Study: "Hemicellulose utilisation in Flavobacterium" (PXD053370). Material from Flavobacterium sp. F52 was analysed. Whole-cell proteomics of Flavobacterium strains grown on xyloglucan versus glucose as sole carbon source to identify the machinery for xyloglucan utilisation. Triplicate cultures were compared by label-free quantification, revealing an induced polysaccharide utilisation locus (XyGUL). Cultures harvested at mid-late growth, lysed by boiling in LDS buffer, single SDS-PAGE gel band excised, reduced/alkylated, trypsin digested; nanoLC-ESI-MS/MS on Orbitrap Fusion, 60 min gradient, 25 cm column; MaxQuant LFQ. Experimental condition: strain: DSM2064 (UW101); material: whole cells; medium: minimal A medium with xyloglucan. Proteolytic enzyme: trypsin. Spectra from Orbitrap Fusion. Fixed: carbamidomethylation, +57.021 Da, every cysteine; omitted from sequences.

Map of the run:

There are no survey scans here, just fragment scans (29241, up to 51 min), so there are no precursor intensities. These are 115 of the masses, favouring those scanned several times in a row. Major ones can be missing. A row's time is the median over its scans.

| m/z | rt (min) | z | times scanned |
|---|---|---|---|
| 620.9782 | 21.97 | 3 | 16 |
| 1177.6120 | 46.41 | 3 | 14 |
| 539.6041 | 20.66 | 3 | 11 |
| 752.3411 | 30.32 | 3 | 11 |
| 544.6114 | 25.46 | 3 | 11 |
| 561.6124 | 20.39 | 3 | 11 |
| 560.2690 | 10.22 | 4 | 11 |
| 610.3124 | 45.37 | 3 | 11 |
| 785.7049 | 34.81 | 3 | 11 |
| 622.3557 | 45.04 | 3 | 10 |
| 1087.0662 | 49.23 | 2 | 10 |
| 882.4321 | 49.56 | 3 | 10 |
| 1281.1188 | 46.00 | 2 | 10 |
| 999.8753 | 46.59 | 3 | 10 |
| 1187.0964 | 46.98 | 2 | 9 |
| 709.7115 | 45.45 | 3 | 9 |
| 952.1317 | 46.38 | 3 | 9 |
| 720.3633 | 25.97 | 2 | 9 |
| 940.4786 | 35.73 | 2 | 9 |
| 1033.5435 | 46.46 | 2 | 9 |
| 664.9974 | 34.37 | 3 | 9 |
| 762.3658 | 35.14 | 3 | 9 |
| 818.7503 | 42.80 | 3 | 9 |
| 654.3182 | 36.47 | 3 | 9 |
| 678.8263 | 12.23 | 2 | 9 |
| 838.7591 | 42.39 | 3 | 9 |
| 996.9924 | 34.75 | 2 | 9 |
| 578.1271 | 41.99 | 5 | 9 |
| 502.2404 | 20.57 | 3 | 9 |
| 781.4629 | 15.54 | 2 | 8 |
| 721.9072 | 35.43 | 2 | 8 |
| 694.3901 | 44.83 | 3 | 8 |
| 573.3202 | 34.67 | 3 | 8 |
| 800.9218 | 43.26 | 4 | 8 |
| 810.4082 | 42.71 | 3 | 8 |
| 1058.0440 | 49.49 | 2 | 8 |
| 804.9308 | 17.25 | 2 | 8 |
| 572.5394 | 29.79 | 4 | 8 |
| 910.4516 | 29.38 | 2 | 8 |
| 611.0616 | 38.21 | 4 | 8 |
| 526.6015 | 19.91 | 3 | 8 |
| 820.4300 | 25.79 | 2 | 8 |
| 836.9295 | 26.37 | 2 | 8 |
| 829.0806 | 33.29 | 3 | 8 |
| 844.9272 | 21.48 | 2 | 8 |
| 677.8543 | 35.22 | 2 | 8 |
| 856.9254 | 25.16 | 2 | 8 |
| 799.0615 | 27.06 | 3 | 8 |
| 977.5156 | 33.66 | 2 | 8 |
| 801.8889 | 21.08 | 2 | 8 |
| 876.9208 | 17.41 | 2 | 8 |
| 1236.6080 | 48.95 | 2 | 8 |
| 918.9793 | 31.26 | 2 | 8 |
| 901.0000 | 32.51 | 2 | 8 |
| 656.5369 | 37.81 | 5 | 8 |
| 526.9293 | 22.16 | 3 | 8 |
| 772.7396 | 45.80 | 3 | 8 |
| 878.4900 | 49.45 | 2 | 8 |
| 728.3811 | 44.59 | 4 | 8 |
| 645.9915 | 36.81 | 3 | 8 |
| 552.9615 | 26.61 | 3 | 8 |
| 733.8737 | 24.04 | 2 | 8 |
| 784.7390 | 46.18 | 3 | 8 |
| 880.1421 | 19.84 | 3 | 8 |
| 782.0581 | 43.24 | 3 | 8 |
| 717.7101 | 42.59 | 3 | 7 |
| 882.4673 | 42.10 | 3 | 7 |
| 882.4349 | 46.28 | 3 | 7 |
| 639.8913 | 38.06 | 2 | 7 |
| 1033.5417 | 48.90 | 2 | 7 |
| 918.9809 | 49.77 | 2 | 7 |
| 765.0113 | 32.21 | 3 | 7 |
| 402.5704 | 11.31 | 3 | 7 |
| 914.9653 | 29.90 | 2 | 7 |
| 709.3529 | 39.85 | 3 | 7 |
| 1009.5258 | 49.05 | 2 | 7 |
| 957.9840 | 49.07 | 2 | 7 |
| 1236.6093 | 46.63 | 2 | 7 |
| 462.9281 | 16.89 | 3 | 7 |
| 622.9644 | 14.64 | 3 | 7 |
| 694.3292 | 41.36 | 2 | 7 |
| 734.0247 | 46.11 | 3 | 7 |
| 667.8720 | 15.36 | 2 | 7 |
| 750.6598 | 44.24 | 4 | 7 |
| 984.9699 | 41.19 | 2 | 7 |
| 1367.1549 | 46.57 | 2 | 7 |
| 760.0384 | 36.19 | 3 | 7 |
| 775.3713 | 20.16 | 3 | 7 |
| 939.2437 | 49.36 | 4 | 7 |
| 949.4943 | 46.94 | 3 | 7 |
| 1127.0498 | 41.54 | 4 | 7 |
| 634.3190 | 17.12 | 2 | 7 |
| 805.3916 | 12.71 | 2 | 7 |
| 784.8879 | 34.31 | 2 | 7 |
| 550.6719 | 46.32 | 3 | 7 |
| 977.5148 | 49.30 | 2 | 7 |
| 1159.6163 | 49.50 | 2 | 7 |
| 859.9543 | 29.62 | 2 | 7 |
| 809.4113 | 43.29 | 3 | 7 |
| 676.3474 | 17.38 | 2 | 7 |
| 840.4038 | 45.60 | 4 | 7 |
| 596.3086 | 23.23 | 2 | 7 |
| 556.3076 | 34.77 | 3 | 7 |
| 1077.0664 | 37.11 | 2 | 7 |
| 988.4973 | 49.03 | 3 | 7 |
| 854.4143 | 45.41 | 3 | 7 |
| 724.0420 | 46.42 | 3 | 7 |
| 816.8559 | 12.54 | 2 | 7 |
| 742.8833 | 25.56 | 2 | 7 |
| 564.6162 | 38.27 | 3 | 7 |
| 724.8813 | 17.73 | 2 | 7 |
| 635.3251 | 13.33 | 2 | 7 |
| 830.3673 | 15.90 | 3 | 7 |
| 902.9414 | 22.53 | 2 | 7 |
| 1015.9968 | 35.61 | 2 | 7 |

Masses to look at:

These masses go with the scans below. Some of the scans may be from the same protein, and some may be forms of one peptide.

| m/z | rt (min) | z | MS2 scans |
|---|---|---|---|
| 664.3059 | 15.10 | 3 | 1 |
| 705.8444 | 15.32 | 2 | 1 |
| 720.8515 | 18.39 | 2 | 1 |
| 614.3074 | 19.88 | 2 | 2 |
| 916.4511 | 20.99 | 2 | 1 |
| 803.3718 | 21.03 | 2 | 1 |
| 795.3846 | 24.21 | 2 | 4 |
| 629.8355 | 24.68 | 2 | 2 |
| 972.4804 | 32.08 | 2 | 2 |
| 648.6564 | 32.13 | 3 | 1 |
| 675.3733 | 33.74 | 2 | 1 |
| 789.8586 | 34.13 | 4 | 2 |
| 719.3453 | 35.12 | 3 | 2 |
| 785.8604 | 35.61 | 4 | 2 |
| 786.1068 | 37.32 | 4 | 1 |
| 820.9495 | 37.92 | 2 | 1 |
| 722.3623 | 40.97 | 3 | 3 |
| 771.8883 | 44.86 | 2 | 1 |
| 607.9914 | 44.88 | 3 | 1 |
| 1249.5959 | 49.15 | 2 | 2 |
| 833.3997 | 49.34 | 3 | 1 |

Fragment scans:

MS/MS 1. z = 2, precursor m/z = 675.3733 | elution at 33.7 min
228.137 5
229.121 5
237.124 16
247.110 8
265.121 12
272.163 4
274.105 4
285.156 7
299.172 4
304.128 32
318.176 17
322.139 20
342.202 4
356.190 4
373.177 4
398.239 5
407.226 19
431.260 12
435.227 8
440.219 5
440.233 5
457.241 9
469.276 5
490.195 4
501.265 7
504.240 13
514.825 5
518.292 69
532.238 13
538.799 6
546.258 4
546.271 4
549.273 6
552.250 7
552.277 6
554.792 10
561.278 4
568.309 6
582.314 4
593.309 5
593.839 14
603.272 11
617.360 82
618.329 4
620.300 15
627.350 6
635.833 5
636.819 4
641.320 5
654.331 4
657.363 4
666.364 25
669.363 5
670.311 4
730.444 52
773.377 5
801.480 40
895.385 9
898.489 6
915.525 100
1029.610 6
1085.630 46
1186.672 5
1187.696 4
Candidate: YTGINAIVSIGNK (firm)
Fragment annotation: 318.176 (y3); 431.260 (y4); 518.292 (y5); 617.360 (y6); 730.444 (y7); 801.480 (y8); 915.525 (y9); 1085.630 (y11); 1186.672 (y12); 593.839 (y12^2); 322.139 (b3); 435.227 (b4); 620.300 (b6); 501.265 (y5-NH3); 898.489 (y9-NH3); 247.110 (b2-H2O); 304.128 (b3-H2O); 532.238 (b5-NH3); 603.272 (b6-NH3); 237.124 (a2); 407.226 (a4); 666.364 (precursor-H2O^2); 285.156 (int. GIN); 299.172 (int. INA); 356.190 (int. GINA); 398.239 (int. NAIV)

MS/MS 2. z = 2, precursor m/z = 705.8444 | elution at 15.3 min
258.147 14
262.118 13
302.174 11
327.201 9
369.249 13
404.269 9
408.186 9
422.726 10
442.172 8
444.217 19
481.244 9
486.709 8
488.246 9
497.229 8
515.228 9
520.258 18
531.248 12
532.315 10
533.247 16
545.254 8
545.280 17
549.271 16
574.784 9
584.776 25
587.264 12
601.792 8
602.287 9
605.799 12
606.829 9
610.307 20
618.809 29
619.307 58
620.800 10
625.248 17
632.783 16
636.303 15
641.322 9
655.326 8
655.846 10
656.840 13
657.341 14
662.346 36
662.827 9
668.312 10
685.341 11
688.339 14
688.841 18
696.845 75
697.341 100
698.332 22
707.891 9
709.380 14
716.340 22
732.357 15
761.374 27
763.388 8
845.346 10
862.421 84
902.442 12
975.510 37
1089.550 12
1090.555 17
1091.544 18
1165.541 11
Candidate: SSFNLTNDEKQK (firm)
Fragment annotation: 532.315 (y4); 761.374 (y6); 862.421 (y7); 975.510 (y8); 1089.550 (y9); 545.280 (y9^2); 618.809 (y10^2); 549.271 (b5); 632.783 (b11^2); 258.147 (y2-NH3); 610.307 (y10-NH3^2); 531.248 (b5-H2O); 696.845 (precursor-H2O^2); 697.341 (precursor-NH3^2); 262.118 (int. FN)

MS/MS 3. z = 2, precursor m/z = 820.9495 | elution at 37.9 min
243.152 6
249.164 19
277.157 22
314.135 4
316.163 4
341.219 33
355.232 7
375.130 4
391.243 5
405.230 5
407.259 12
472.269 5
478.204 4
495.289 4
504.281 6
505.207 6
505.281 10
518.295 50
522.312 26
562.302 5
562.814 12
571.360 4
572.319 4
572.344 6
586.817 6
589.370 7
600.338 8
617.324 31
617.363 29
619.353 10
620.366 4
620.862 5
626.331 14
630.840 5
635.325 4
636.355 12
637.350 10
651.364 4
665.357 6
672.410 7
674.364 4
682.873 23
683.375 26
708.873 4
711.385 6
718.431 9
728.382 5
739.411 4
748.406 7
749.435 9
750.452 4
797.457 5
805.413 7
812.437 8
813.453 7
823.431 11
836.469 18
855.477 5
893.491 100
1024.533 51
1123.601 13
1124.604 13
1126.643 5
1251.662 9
Candidate: YIIQVMGSLNPHLR (firm)
Protein: DUF4290 domain containing protein (NU08_3214, A0A444VVH3, Flavobacterium anhuiense)
Fragment annotation: 522.312 (y4); 636.355 (y5); 749.435 (y6); 836.469 (y7); 893.491 (y8); 1024.533 (y9); 1123.601 (y10); 562.302 (y10^2); 1251.662 (y11); 626.331 (y11^2); 682.873 (y12^2); 739.411 (y13^2); 277.157 (b2); 518.295 (b4); 617.363 (b5); 748.406 (b6); 505.281 (y4-NH3); 617.324 (y11-H2O^2); 674.364 (y12-NH3^2); 600.338 (b5-NH3); 589.370 (a5); 812.437 (precursor-NH3^2); 341.219 (int. IQV); 355.232 (int. IIQ); 683.375 (y12^2 iso1); 1124.604 (y10 iso1)

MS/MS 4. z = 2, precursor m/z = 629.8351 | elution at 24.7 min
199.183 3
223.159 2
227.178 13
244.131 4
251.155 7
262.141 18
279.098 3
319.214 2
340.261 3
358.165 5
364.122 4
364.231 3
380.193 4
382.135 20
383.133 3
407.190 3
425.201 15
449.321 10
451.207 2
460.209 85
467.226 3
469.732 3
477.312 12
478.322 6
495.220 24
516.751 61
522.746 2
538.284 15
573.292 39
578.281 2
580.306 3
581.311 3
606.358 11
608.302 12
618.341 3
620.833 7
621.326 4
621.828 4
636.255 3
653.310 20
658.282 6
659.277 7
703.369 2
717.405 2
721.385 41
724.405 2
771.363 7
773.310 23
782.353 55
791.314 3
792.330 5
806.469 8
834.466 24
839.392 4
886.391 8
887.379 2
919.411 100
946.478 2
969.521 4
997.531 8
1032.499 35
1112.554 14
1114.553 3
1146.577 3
Candidate: LLIHEDIYDK (firm)
Protein: Acetaldehyde dehydrogenase 2 (acoD, A0AAC9D3D5, Flavobacterium anhuiense)
Fragment annotation: 262.141 (y2); 425.201 (y3); 538.284 (y4); 653.310 (y5); 782.353 (y6); 919.411 (y7); 460.209 (y7^2); 1032.499 (y8); 516.751 (y8^2); 573.292 (y9^2); 340.261 (b3); 477.312 (b4); 606.358 (b5); 721.385 (b6); 834.466 (b7); 997.531 (b8); 1112.554 (b9); 244.131 (y2-H2O); 407.190 (y3-H2O); 451.207 (y7-H2O^2); 703.369 (b6-H2O); 449.321 (a4); 806.469 (a7); 620.833 (precursor-H2O^2); 621.326 (precursor-NH3^2); 279.098 (int. YD); 364.122 (int. HED-H2O); 364.231 (int. LIH); 380.193 (int. IHE); 382.135 (int. HED); 495.220 (int. IHED); 621.828 (precursor-NH3^2 iso1)

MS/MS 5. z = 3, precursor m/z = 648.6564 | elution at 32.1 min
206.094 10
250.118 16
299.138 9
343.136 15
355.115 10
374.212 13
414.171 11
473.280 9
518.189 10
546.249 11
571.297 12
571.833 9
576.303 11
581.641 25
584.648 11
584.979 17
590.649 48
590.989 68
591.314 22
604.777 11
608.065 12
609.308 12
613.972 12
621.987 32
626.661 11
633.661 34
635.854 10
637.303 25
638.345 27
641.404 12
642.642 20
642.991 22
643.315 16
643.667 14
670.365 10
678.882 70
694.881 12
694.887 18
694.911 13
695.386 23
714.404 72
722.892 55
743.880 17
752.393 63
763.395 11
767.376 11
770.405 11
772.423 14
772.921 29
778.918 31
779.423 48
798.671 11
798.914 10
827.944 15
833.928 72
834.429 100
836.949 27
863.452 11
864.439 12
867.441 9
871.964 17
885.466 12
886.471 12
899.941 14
Candidate: NYYDLTEDQKIDVLSK (good)
Fragment annotation: 638.345 (y11^2); 694.887 (y12^2); 752.393 (y13^2); 833.928 (y14^2); 743.880 (y13-NH3^2); 250.118 (a2); 642.642 (precursor-H2O^3); 642.991 (precursor-NH3^3); 695.386 (y12^2 iso1); 834.429 (y14^2 iso1)

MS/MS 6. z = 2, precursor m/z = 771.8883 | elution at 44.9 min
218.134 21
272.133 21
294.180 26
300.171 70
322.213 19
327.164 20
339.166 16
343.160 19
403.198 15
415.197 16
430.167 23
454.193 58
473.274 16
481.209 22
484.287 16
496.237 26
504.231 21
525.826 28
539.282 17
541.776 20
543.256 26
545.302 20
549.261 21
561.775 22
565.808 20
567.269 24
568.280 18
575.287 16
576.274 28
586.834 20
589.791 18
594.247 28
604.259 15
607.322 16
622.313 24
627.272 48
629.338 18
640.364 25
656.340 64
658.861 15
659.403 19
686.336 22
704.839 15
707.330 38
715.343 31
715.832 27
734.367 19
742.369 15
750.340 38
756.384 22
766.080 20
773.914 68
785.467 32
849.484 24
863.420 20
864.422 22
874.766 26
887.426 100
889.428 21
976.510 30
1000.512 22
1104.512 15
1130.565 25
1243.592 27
Candidate: LWDQLFIMSDFK (firm)
Protein: DUF4290 domain containing protein (NU08_3214, A0A444VVH3, Flavobacterium anhuiense)
Fragment annotation: 294.180 (y2); 496.237 (y4); 627.272 (y5); 887.426 (y7); 1000.512 (y8); 1243.592 (y10); 622.313 (y10^2); 715.343 (y11^2); 300.171 (b2); 415.197 (b3); 543.256 (b4); 656.340 (b5); 430.167 (int. WDQ)

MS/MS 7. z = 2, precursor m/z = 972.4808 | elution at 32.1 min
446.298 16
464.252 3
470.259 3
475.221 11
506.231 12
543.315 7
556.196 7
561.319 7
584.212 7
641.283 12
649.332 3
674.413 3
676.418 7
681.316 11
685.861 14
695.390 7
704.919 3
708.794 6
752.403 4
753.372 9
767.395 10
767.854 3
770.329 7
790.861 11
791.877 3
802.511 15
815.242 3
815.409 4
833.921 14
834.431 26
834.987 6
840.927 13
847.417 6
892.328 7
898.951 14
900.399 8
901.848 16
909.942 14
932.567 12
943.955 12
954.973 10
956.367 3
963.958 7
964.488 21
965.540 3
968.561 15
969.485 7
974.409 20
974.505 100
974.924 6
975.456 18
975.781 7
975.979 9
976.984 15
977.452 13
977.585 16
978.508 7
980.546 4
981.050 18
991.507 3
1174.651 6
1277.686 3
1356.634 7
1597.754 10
Candidate: NYYDLTEDQKIDVLSK (firm)
Fragment annotation: 446.298 (y4); 561.319 (y5); 674.413 (y6); 802.511 (y7); 1174.651 (y10); 752.403 (y13^2); 833.921 (y14^2); 556.196 (b4); 770.329 (b6); 1597.754 (b13); 543.315 (y5-H2O); 790.861 (b13-NH3^2); 847.417 (b14-NH3^2); 963.958 (precursor-NH3^2)

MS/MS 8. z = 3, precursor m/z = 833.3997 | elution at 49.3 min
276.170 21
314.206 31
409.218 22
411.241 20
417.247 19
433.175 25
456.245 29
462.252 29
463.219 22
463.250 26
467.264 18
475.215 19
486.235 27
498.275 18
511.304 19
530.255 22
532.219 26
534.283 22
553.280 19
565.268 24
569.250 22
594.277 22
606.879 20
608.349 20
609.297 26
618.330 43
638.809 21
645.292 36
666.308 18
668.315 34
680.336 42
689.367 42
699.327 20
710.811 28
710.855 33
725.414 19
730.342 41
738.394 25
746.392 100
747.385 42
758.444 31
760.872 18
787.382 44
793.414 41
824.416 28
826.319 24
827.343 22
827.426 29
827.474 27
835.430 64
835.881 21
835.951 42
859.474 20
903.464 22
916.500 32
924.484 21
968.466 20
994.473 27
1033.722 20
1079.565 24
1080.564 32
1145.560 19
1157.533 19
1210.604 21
Candidate: TTEEAIEIANDTMYGLGAGVWTR (good)
Protein: Acetaldehyde dehydrogenase 2 (acoD, A0AAC9D3D5, Flavobacterium anhuiense)
Fragment annotation: 276.170 (y2); 462.252 (y3); 618.330 (y5); 689.367 (y6); 746.392 (y7); 859.474 (y8); 916.500 (y9); 1079.565 (y10); 1210.604 (y11); 532.219 (b5); 1080.564 (y10 iso1)

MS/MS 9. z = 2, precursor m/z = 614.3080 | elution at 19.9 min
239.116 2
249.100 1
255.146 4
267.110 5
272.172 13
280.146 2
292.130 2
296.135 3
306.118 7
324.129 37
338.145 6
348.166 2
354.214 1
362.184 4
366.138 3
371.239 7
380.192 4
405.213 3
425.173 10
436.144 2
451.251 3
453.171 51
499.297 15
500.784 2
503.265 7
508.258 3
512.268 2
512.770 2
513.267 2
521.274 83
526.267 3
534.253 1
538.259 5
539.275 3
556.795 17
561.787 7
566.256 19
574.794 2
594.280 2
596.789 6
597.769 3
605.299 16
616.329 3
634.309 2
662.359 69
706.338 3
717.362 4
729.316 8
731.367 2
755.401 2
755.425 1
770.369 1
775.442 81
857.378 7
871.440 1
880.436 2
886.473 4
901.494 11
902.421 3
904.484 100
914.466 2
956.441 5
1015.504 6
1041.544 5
Candidate: DAHEIYQVPR (firm)
Protein: Acetaldehyde dehydrogenase 2 (acoD, A0AAC9D3D5, Flavobacterium anhuiense)
Fragment annotation: 272.172 (y2); 371.239 (y3); 499.297 (y4); 662.359 (y5); 775.442 (y6); 904.484 (y7); 1041.544 (y8); 521.274 (y8^2); 556.795 (y9^2); 324.129 (b3); 453.171 (b4); 566.256 (b5); 729.316 (b6); 857.378 (b7); 956.441 (b8); 255.146 (y2-NH3); 354.214 (y3-NH3); 886.473 (y7-H2O); 512.268 (y8-H2O^2); 306.118 (b3-H2O); 296.135 (a3); 538.259 (a5); 605.299 (precursor-H2O^2); 249.100 (int. HE-H2O); 267.110 (int. HE); 292.130 (int. YQ); 338.145 (int. AHE); 362.184 (int. HEI-H2O); 380.192 (int. HEI); 405.213 (int. IYQ); 534.253 (int. EIYQ); 512.770 (y8-H2O^2 iso1); 513.267 (y8-H2O^2 iso2)

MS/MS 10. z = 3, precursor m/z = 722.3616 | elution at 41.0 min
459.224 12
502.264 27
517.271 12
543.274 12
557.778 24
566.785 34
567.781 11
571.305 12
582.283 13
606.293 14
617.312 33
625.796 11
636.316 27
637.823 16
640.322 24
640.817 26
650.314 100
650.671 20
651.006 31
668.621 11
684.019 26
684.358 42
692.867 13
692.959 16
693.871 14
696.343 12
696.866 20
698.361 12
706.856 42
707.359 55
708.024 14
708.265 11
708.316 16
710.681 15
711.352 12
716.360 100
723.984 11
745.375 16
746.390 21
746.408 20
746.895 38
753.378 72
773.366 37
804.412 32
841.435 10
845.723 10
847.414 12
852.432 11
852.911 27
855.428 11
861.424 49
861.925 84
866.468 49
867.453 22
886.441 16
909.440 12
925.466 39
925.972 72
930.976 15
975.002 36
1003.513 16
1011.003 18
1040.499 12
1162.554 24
Candidate: DTVKDDVIFEHLYELSGGK (firm)
Protein: DUF4290 domain containing protein (NU08_3214, A0A444VVH3, Flavobacterium anhuiense)
Fragment annotation: 753.378 (y7); 866.468 (y8); 1003.513 (y9); 502.264 (y9^2); 566.785 (y10^2); 640.322 (y11^2); 696.866 (y12^2); 746.390 (y13^2); 861.424 (y15^2); 925.466 (y16^2); 617.312 (y16^3); 975.002 (y17^2); 684.019 (y18^3); 773.366 (b7); 886.441 (b8); 517.271 (b9^2); 1162.554 (b10); 650.314 (b11^2); 706.856 (b12^2); 852.911 (b14^2); 909.440 (b15^2); 557.778 (y10-H2O^2); 852.432 (y15-H2O^2); 745.375 (a7); 716.360 (precursor-H2O^3); 684.358 (y18^3 iso1); 707.359 (b12^2 iso1); 746.895 (y13^2 iso1); 861.925 (y15^2 iso1); 925.972 (y16^2 iso1)

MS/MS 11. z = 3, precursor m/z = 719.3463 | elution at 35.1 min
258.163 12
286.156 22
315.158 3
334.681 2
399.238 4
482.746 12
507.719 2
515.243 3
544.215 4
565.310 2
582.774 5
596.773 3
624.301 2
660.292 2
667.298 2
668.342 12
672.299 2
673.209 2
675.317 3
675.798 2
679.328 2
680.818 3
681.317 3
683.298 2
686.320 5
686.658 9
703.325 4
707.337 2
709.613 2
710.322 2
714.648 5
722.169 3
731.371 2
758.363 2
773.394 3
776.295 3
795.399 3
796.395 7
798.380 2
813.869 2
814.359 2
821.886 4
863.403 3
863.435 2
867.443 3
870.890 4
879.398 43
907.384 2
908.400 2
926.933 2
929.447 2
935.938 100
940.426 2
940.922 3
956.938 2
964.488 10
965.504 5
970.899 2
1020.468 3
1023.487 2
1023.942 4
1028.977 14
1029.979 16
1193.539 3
Candidate: VWIN(deam)QYHSYPAGAPFGGYK (firm)
Protein: Acetaldehyde dehydrogenase 2 (acoD, A0AAC9D3D5, Flavobacterium anhuiense)
Fragment annotation: 668.342 (y6); 796.395 (y8); 867.443 (y9); 964.488 (y10); 482.746 (y10^2); 821.886 (y15^2); 879.398 (y16^2); 935.938 (y17^2); 1028.977 (y18^2); 686.320 (y18^3); 286.156 (b2); 399.238 (b3); 515.243 (b8^2); 596.773 (b9^2); 680.818 (b11^2); 870.890 (y16-NH3^2); 926.933 (y17-H2O^2); 1020.468 (y18-NH3^2); 672.299 (b11-NH3^2); 258.163 (a2); 544.215 (int. N(deam)QYH); 681.317 (b11^2 iso1); 686.658 (y18^3 iso1)

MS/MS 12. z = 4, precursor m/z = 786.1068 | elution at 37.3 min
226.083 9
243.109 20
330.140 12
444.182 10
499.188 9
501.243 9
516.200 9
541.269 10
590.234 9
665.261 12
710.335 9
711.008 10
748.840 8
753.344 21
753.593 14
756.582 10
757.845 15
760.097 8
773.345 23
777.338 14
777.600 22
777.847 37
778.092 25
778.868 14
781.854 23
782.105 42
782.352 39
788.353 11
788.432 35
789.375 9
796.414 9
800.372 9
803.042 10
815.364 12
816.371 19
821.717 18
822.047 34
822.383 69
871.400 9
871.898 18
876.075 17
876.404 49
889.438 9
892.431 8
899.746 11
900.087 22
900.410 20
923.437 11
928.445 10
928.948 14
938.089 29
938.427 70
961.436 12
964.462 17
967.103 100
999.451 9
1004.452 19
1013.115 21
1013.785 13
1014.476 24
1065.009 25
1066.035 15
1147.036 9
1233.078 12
Candidate: NQSNAYGN(deam)YTTAILDRWHGEGSSNTMPR (speculative); alternatively NQSN(deam)AYGNYTTAILDRWHGEGSSNTMPR (speculative); alternatively NQSNAYGNYTTAILDRWHGEGSSNTMPR selected as M+1 (speculative)
Fragment annotation (first sequence): 757.845 (y13^2); 815.364 (y14^2); 871.898 (y15^2); 928.445 (y16^2); 1014.476 (y18^2); 1065.009 (y19^2); 710.335 (y19^3); 803.042 (y21^3); 822.047 (y22^3); 876.404 (y23^3); 900.087 (y24^3); 938.089 (y25^3); 967.103 (y26^3); 243.109 (b2); 330.140 (b3); 444.182 (b4); 892.431 (b16^2); 1147.036 (b20^2); 748.840 (y13-H2O^2); 226.083 (b2-NH3); 781.854 (precursor-NH3^4); 782.105 (precursor-NH3^4 iso1); 782.352 (precursor-NH3^4 iso2); 822.383 (y22^3 iso1); 928.948 (y16^2 iso1); 938.427 (y25^3 iso1)

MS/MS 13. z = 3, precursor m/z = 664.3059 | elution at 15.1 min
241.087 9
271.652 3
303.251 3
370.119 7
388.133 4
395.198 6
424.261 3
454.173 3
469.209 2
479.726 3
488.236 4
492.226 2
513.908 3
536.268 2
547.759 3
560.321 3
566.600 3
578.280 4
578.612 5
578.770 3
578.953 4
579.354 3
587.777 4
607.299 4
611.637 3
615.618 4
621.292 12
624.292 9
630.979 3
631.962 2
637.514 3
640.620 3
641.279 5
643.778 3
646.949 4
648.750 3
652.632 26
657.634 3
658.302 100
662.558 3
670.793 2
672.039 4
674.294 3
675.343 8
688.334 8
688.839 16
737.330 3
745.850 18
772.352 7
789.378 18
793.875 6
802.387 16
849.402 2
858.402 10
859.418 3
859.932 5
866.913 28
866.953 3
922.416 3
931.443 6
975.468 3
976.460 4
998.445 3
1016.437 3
Candidate: EEELDKGTNWNDEQKR (firm)
Fragment annotation: 560.321 (y4); 675.343 (y5); 789.378 (y6); 395.198 (y6^2); 975.468 (y7); 488.236 (y7^2); 624.292 (y10^2); 688.334 (y11^2); 745.850 (y12^2); 802.387 (y13^2); 866.913 (y14^2); 578.280 (y14^3); 931.443 (y15^2); 621.292 (y15^3); 388.133 (b3); 1016.437 (b9); 271.652 (y4-H2O^2); 772.352 (y6-NH3); 479.726 (y7-NH3^2); 737.330 (y12-NH3^2); 793.875 (y13-NH3^2); 858.402 (y14-NH3^2); 922.416 (y15-H2O^2); 370.119 (b3-H2O); 998.445 (b9-H2O); 658.302 (precursor-H2O^3); 578.612 (y14^3 iso1)

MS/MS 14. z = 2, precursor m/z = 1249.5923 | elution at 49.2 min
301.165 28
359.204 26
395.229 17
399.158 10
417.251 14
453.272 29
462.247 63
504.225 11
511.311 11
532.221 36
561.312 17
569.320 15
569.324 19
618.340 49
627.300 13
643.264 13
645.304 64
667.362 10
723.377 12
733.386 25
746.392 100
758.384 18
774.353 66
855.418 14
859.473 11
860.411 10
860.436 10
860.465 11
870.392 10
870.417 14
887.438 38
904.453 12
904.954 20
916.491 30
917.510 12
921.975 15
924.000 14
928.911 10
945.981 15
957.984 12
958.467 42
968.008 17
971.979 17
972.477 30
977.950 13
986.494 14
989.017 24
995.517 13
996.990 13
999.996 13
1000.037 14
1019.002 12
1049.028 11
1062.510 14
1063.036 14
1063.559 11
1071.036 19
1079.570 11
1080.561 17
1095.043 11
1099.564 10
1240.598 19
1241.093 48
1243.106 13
The same neutral mass as scan 8, in a different charge state and at about the same time. Shared peaks include scan 8's b5, y3, y5, y7, y8, y9 and y10.
Candidate: TTEEAIEIANDTMYGLGAGVWTR (firm)
Protein: Acetaldehyde dehydrogenase 2 (acoD, A0AAC9D3D5, Flavobacterium anhuiense)
Fragment annotation: 462.247 (y3); 561.312 (y4); 618.340 (y5); 746.392 (y7); 859.473 (y8); 916.491 (y9); 1079.570 (y10); 532.221 (b5); 645.304 (b6); 774.353 (b7); 887.438 (b8); 958.467 (b9); 627.300 (b6-H2O); 504.225 (a5); 1240.598 (precursor-H2O^2); 1241.093 (precursor-NH3^2)

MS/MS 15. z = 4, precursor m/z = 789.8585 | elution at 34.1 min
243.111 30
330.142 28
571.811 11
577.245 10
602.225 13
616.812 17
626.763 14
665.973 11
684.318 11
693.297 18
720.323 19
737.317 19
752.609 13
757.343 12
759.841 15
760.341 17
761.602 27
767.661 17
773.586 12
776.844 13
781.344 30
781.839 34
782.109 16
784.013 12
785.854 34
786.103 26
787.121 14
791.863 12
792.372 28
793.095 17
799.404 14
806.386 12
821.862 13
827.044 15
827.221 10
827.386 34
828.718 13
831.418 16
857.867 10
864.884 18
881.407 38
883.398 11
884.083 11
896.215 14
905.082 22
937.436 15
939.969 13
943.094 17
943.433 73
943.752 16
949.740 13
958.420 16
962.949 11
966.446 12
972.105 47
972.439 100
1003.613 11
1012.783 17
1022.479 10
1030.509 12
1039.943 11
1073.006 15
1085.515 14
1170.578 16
Candidate: NQSNAYGNYTTAILDRWHGEGSSNTM(ox)PR (good)
Fragment annotation: 1022.479 (y18^2); 1073.006 (y19^2); 827.044 (y22^3); 881.407 (y23^3); 905.082 (y24^3); 943.094 (y25^3); 972.105 (y26^3); 243.111 (b2); 330.142 (b3); 757.343 (y13-NH3^2); 962.949 (y17-H2O^2); 883.398 (b16-NH3^2); 827.386 (y22^3 iso1); 972.439 (y26^3 iso1)

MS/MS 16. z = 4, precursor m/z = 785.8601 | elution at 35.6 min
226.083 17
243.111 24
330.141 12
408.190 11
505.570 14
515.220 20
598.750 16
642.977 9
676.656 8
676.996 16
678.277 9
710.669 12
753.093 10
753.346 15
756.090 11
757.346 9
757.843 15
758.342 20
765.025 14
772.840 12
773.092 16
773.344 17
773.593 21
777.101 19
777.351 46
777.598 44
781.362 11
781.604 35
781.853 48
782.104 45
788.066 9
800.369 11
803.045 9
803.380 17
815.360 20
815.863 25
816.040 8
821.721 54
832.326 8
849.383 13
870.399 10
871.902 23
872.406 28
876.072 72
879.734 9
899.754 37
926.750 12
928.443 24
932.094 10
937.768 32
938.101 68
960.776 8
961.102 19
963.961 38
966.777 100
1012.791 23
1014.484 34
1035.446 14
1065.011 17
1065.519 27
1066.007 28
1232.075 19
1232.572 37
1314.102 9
Relative to scan 15, this peptide measures about 15.99 Da lighter. Shared peaks include scan 15's b2 and b3. Moved by the same mass, divided by the ion's charge: scan 15's y18^2 to 1014.484, y19^2 to 1065.011, y22^3 to 821.721, y23^3 to 876.072, y24^3 to 899.754.
Candidate: NQSNAYGNYTTAILDRWHGEGSSNTMPR (firm)
Fragment annotation: 849.383 (y8); 1035.446 (y10); 757.843 (y13^2); 505.570 (y13^3); 815.360 (y14^2); 871.902 (y15^2); 928.443 (y16^2); 963.961 (y17^2); 642.977 (y17^3); 1014.484 (y18^2); 676.656 (y18^3); 1065.011 (y19^2); 1232.075 (y22^2); 821.721 (y22^3); 876.072 (y23^3); 899.754 (y24^3); 937.768 (y25^3); 966.777 (y26^3); 757.346 (y27^4); 243.111 (b2); 330.141 (b3); 515.220 (b5); 678.277 (b6); 879.734 (b24^3); 226.083 (b2-NH3); 832.326 (b8-NH3); 781.362 (precursor-H2O^4); 781.604 (precursor-NH3^4); 676.996 (y18^3 iso1); 758.342 (y13^2 iso1); 781.853 (precursor-NH3^4 iso1); 782.104 (precursor-NH3^4 iso2); 815.863 (y14^2 iso1); 872.406 (y15^2 iso1); 938.101 (y25^3 iso1); 1065.519 (y19^2 iso1); 1232.572 (y22^2 iso1)

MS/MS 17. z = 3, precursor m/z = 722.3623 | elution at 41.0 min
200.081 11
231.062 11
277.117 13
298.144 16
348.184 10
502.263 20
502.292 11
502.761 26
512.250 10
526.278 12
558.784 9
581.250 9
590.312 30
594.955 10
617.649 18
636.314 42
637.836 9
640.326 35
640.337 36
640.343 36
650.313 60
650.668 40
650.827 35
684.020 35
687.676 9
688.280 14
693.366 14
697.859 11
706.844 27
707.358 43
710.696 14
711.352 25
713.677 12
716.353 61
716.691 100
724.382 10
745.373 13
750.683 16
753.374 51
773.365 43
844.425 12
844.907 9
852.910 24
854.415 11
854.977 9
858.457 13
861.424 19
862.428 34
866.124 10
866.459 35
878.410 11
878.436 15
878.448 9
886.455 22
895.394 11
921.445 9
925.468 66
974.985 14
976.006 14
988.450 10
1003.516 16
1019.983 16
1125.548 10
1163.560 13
Same precursor as scan 10 and at about the same time. The peaks in common include scan 10's b14^2, y7, y8, y9, y9^2, y15^2, y16^2 and y18^3.
Candidate: DTVKDDVIFEHLYELSGGK (firm)
Protein: DUF4290 domain containing protein (NU08_3214, A0A444VVH3, Flavobacterium anhuiense)
Fragment annotation: 348.184 (y4); 590.312 (y6); 753.374 (y7); 866.459 (y8); 1003.516 (y9); 502.263 (y9^2); 861.424 (y15^2); 925.468 (y16^2); 684.020 (y18^3); 773.365 (b7); 886.455 (b8); 650.313 (b11^2); 852.910 (b14^2); 745.373 (a7); 858.457 (a8); 716.353 (precursor-H2O^3); 716.691 (precursor-NH3^3); 231.062 (int. DD); 277.117 (int. FE)

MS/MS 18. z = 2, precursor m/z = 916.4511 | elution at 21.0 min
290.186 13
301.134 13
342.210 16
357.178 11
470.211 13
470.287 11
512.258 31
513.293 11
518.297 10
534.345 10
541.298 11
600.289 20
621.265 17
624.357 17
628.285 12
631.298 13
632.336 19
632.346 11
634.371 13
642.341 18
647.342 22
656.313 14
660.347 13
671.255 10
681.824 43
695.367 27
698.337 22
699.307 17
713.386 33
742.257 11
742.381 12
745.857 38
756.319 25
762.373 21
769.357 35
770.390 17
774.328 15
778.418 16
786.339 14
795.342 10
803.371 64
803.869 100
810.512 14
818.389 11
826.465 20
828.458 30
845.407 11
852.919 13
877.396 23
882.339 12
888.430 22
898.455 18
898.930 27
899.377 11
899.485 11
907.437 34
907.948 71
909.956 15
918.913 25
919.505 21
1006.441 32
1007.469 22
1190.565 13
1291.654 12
Candidate: LIDQATAIEDDETRNK (firm)
Protein: DUF4290 domain containing protein (NU08_3214, A0A444VVH3, Flavobacterium anhuiense)
Fragment annotation: 518.297 (y4); 647.342 (y5); 762.373 (y6); 877.396 (y7); 1006.441 (y8); 1190.565 (y10); 681.824 (y12^2); 745.857 (y13^2); 803.371 (y14^2); 541.298 (b5); 642.341 (b6); 713.386 (b7); 826.465 (b8); 695.367 (b7-H2O); 907.437 (precursor-H2O^2); 907.948 (precursor-NH3^2); 357.178 (int. IDQ); 803.869 (y14^2 iso1)

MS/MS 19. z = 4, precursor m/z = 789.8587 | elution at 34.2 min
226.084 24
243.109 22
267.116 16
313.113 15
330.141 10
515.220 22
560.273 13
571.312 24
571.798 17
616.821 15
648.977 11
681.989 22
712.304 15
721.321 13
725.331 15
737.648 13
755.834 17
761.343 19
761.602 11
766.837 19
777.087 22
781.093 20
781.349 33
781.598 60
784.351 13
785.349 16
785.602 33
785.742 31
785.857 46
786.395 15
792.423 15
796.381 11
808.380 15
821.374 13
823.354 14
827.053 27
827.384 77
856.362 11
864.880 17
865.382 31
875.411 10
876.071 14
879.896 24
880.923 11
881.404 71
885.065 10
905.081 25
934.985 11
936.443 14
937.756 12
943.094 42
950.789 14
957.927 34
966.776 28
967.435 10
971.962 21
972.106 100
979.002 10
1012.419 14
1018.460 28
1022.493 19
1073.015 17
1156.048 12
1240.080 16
Same precursor as scan 15 and at about the same time. The peaks in common include that scan's b3, y18^2, y19^2, y22^3, y23^3, y24^3, y25^3 and y26^3.
Candidate: NQSNAYGNYTTAILDRWHGEGSSNTM(ox)PR (good)
Fragment annotation: 721.321 (y6); 865.382 (y8); 823.354 (y14^2); 879.896 (y15^2); 936.443 (y16^2); 971.962 (y17^2); 1022.493 (y18^2); 681.989 (y18^3); 1073.015 (y19^2); 1240.080 (y22^2); 827.053 (y22^3); 881.404 (y23^3); 905.081 (y24^3); 943.094 (y25^3); 972.106 (y26^3); 761.343 (y27^4); 243.109 (b2); 330.141 (b3); 515.220 (b5); 1012.419 (b9); 226.084 (b2-NH3); 313.113 (b3-NH3); 785.349 (precursor-H2O^4); 785.602 (precursor-NH3^4); 785.857 (precursor-NH3^4 iso1); 827.384 (y22^3 iso1)

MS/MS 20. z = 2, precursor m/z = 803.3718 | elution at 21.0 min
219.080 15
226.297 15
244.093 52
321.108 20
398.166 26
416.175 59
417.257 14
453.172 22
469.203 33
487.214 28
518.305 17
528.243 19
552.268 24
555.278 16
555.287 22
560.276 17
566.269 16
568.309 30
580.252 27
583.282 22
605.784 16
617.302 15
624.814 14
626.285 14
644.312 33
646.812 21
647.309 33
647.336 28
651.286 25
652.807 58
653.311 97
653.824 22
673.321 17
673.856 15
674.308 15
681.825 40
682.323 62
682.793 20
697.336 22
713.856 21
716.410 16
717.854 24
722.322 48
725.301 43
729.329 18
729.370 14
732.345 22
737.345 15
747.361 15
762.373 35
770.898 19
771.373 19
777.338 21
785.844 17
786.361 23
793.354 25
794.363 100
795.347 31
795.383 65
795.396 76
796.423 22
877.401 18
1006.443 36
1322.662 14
Relative to scan 18, this peptide measures about 226.16 Da lighter. Recurring here: that scan's y4, y5, y6, y7, y8 and y12^2. Moved by the same mass: that scan's b6 to 416.175 (b4 here).
Candidate: DQATAIEDDETRNK (firm)
Protein: DUF4290 domain containing protein (NU08_3214, A0A444VVH3, Flavobacterium anhuiense)
Fragment annotation: 417.257 (y3); 518.305 (y4); 647.336 (y5); 762.373 (y6); 877.401 (y7); 1006.443 (y8); 560.276 (y9^2); 681.825 (y12^2); 244.093 (b2); 416.175 (b4); 487.214 (b5); 729.329 (b7); 673.321 (y12-NH3^2); 737.345 (y13-NH3^2); 398.166 (b4-H2O); 469.203 (b5-H2O); 794.363 (precursor-H2O^2); 682.323 (y12^2 iso1)

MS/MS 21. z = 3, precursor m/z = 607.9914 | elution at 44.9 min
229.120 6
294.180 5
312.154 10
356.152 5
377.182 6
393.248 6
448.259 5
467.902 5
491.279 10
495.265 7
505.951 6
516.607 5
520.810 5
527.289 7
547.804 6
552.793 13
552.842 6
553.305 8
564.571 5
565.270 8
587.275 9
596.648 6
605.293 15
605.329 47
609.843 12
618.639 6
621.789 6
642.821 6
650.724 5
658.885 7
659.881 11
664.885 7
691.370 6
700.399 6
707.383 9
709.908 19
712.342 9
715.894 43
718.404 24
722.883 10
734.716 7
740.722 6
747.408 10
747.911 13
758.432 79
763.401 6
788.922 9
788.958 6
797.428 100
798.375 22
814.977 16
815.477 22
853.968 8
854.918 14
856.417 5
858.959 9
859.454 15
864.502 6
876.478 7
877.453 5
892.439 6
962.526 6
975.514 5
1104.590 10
Candidate: DLYNVIKEELPDVFK (firm)
Fragment annotation: 294.180 (y2); 393.248 (y3); 605.329 (y5); 718.404 (y6); 1104.590 (y9); 715.894 (y12^2); 797.428 (y13^2); 853.968 (y14^2); 229.120 (b2); 605.293 (b5); 975.514 (b8); 700.399 (y6-H2O); 707.383 (y12-NH3^2); 788.922 (y13-NH3^2); 587.275 (b5-H2O); 312.154 (int. PDV); 377.182 (int. YNV)

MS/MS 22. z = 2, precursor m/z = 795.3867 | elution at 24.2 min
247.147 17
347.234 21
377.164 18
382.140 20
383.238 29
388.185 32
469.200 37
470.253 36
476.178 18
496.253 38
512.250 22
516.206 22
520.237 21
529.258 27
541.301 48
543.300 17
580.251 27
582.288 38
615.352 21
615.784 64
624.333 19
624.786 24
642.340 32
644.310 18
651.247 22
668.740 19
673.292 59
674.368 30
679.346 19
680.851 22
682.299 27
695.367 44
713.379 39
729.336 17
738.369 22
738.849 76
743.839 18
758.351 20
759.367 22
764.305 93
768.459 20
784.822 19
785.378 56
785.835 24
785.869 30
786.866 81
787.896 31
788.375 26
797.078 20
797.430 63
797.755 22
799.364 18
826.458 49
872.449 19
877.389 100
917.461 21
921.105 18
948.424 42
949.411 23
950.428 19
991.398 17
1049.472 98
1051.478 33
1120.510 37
Compared with scan 18, the neutral mass is about 242.13 Da lighter. The peaks in common include scan 18's b5, b6, b7 and b8. Moved by the same mass, divided by the ion's charge: scan 18's y6 to 520.237 (y4 here), y8 to 764.305 (y6 here), y10 to 948.424 (y8 here), y13^2 to 624.786 (y11^2 here), y14^2 to 682.299 (y12^2 here).
Candidate: LIDQATAIEDDETR (firm)
Protein: DUF4290 domain containing protein (NU08_3214, A0A444VVH3, Flavobacterium anhuiense)
Fragment annotation: 520.237 (y4); 764.305 (y6); 877.389 (y7); 948.424 (y8); 1049.472 (y9); 1120.510 (y10); 624.786 (y11^2); 682.299 (y12^2); 738.849 (y13^2); 470.253 (b4); 541.301 (b5); 642.340 (b6); 713.379 (b7); 826.458 (b8); 388.185 (y3-NH3); 615.784 (y11-H2O^2); 673.292 (y12-H2O^2); 624.333 (b6-H2O); 695.367 (b7-H2O); 786.866 (precursor-NH3^2)

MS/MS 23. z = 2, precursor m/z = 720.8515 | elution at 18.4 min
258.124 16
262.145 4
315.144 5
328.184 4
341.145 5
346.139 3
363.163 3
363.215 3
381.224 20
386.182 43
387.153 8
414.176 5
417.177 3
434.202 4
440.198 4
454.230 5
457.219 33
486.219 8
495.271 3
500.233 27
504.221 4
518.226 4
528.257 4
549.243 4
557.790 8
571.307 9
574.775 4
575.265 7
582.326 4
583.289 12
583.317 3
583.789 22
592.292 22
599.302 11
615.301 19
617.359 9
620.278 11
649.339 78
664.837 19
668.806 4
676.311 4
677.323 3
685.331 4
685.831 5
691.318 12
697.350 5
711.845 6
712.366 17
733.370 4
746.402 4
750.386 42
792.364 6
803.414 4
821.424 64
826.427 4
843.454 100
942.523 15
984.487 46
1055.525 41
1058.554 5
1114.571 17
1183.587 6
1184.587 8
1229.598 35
Candidate: AWQAYATPGNPHK (firm)
Fragment annotation: 381.224 (y3); 495.271 (y4); 649.339 (y6); 750.386 (y7); 821.424 (y8); 984.487 (y9); 1055.525 (y10); 1183.587 (y11); 592.292 (y11^2); 685.331 (y12^2); 258.124 (b2); 386.182 (b3); 457.219 (b4); 620.278 (b5); 691.318 (b6); 792.364 (b7); 363.215 (y3-H2O); 733.370 (y7-NH3); 803.414 (y8-H2O); 583.289 (y11-H2O^2); 583.789 (y11-NH3^2); 440.198 (b4-NH3); 711.845 (precursor-H2O^2); 315.144 (int. WQ); 363.163 (int. QAY); 434.202 (int. QAYA); 549.243 (int. WQAY); 685.831 (y12^2 iso1); 1184.587 (y11 iso1)
Probable co-eluting peptide: IVDGDVPENLKDK, charge 2, m/z 721.38; its peaks: 328.184 (b3); 500.233 (b5); 599.302 (b6); 617.359 (y5); 746.402 (y6); 843.454 (y7); 942.523 (y8); 1114.571 (y10); 1229.598 (y11)

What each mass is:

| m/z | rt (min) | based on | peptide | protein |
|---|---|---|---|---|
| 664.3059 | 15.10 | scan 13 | EEELDKGTNWNDEQKR | - |
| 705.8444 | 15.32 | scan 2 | SSFNLTNDEKQK | - |
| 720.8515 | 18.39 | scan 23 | AWQAYATPGNPHK | - |
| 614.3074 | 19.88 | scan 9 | DAHEIYQVPR | acoD |
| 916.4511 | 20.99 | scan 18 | LIDQATAIEDDETRNK | DUF4290 domain containing protein (A0A444VVH3) |
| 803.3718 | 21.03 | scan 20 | DQATAIEDDETRNK | DUF4290 domain containing protein (A0A444VVH3) |
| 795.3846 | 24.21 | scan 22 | LIDQATAIEDDETR | DUF4290 domain containing protein (A0A444VVH3) |
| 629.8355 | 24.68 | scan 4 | LLIHEDIYDK | acoD |
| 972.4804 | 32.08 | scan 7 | NYYDLTEDQKIDVLSK | - |
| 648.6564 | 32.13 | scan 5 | NYYDLTEDQKIDVLSK | - |
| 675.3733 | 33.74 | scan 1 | YTGINAIVSIGNK | - |
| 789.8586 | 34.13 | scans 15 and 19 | NQSNAYGNYTTAILDRWHGEGSSNTM(ox)PR | - |
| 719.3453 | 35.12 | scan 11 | VWIN(deam)QYHSYPAGAPFGGYK | acoD |
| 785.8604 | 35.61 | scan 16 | NQSNAYGNYTTAILDRWHGEGSSNTMPR | - |
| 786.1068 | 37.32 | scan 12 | NQSNAYGN(deam)YTTAILDRWHGEGSSNTMPR (modification uncertain) | - |
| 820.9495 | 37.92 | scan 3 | YIIQVMGSLNPHLR | DUF4290 domain containing protein (A0A444VVH3) |
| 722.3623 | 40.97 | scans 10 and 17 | DTVKDDVIFEHLYELSGGK | DUF4290 domain containing protein (A0A444VVH3) |
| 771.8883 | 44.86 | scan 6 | LWDQLFIMSDFK | DUF4290 domain containing protein (A0A444VVH3) |
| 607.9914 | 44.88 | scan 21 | DLYNVIKEELPDVFK | - |
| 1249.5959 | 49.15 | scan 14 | TTEEAIEIANDTMYGLGAGVWTR | acoD |
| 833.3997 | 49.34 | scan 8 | TTEEAIEIANDTMYGLGAGVWTR | acoD |

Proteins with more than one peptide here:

- Scans 3, 6, 10, 17, 18, 20 and 22: 6 peptides of DUF4290 domain containing protein (NU08_3214, A0A444VVH3, Flavobacterium anhuiense). These scans cover residues 38-53, 57-70, 79-90 and 165-183 of its 239 residues.
- Scans 4, 8, 9, 11 and 14: 4 peptides of Acetaldehyde dehydrogenase 2 (acoD, A0AAC9D3D5, Flavobacterium anhuiense). These scans cover residues 325-334, 433-465 and 472-490 of its 524 residues.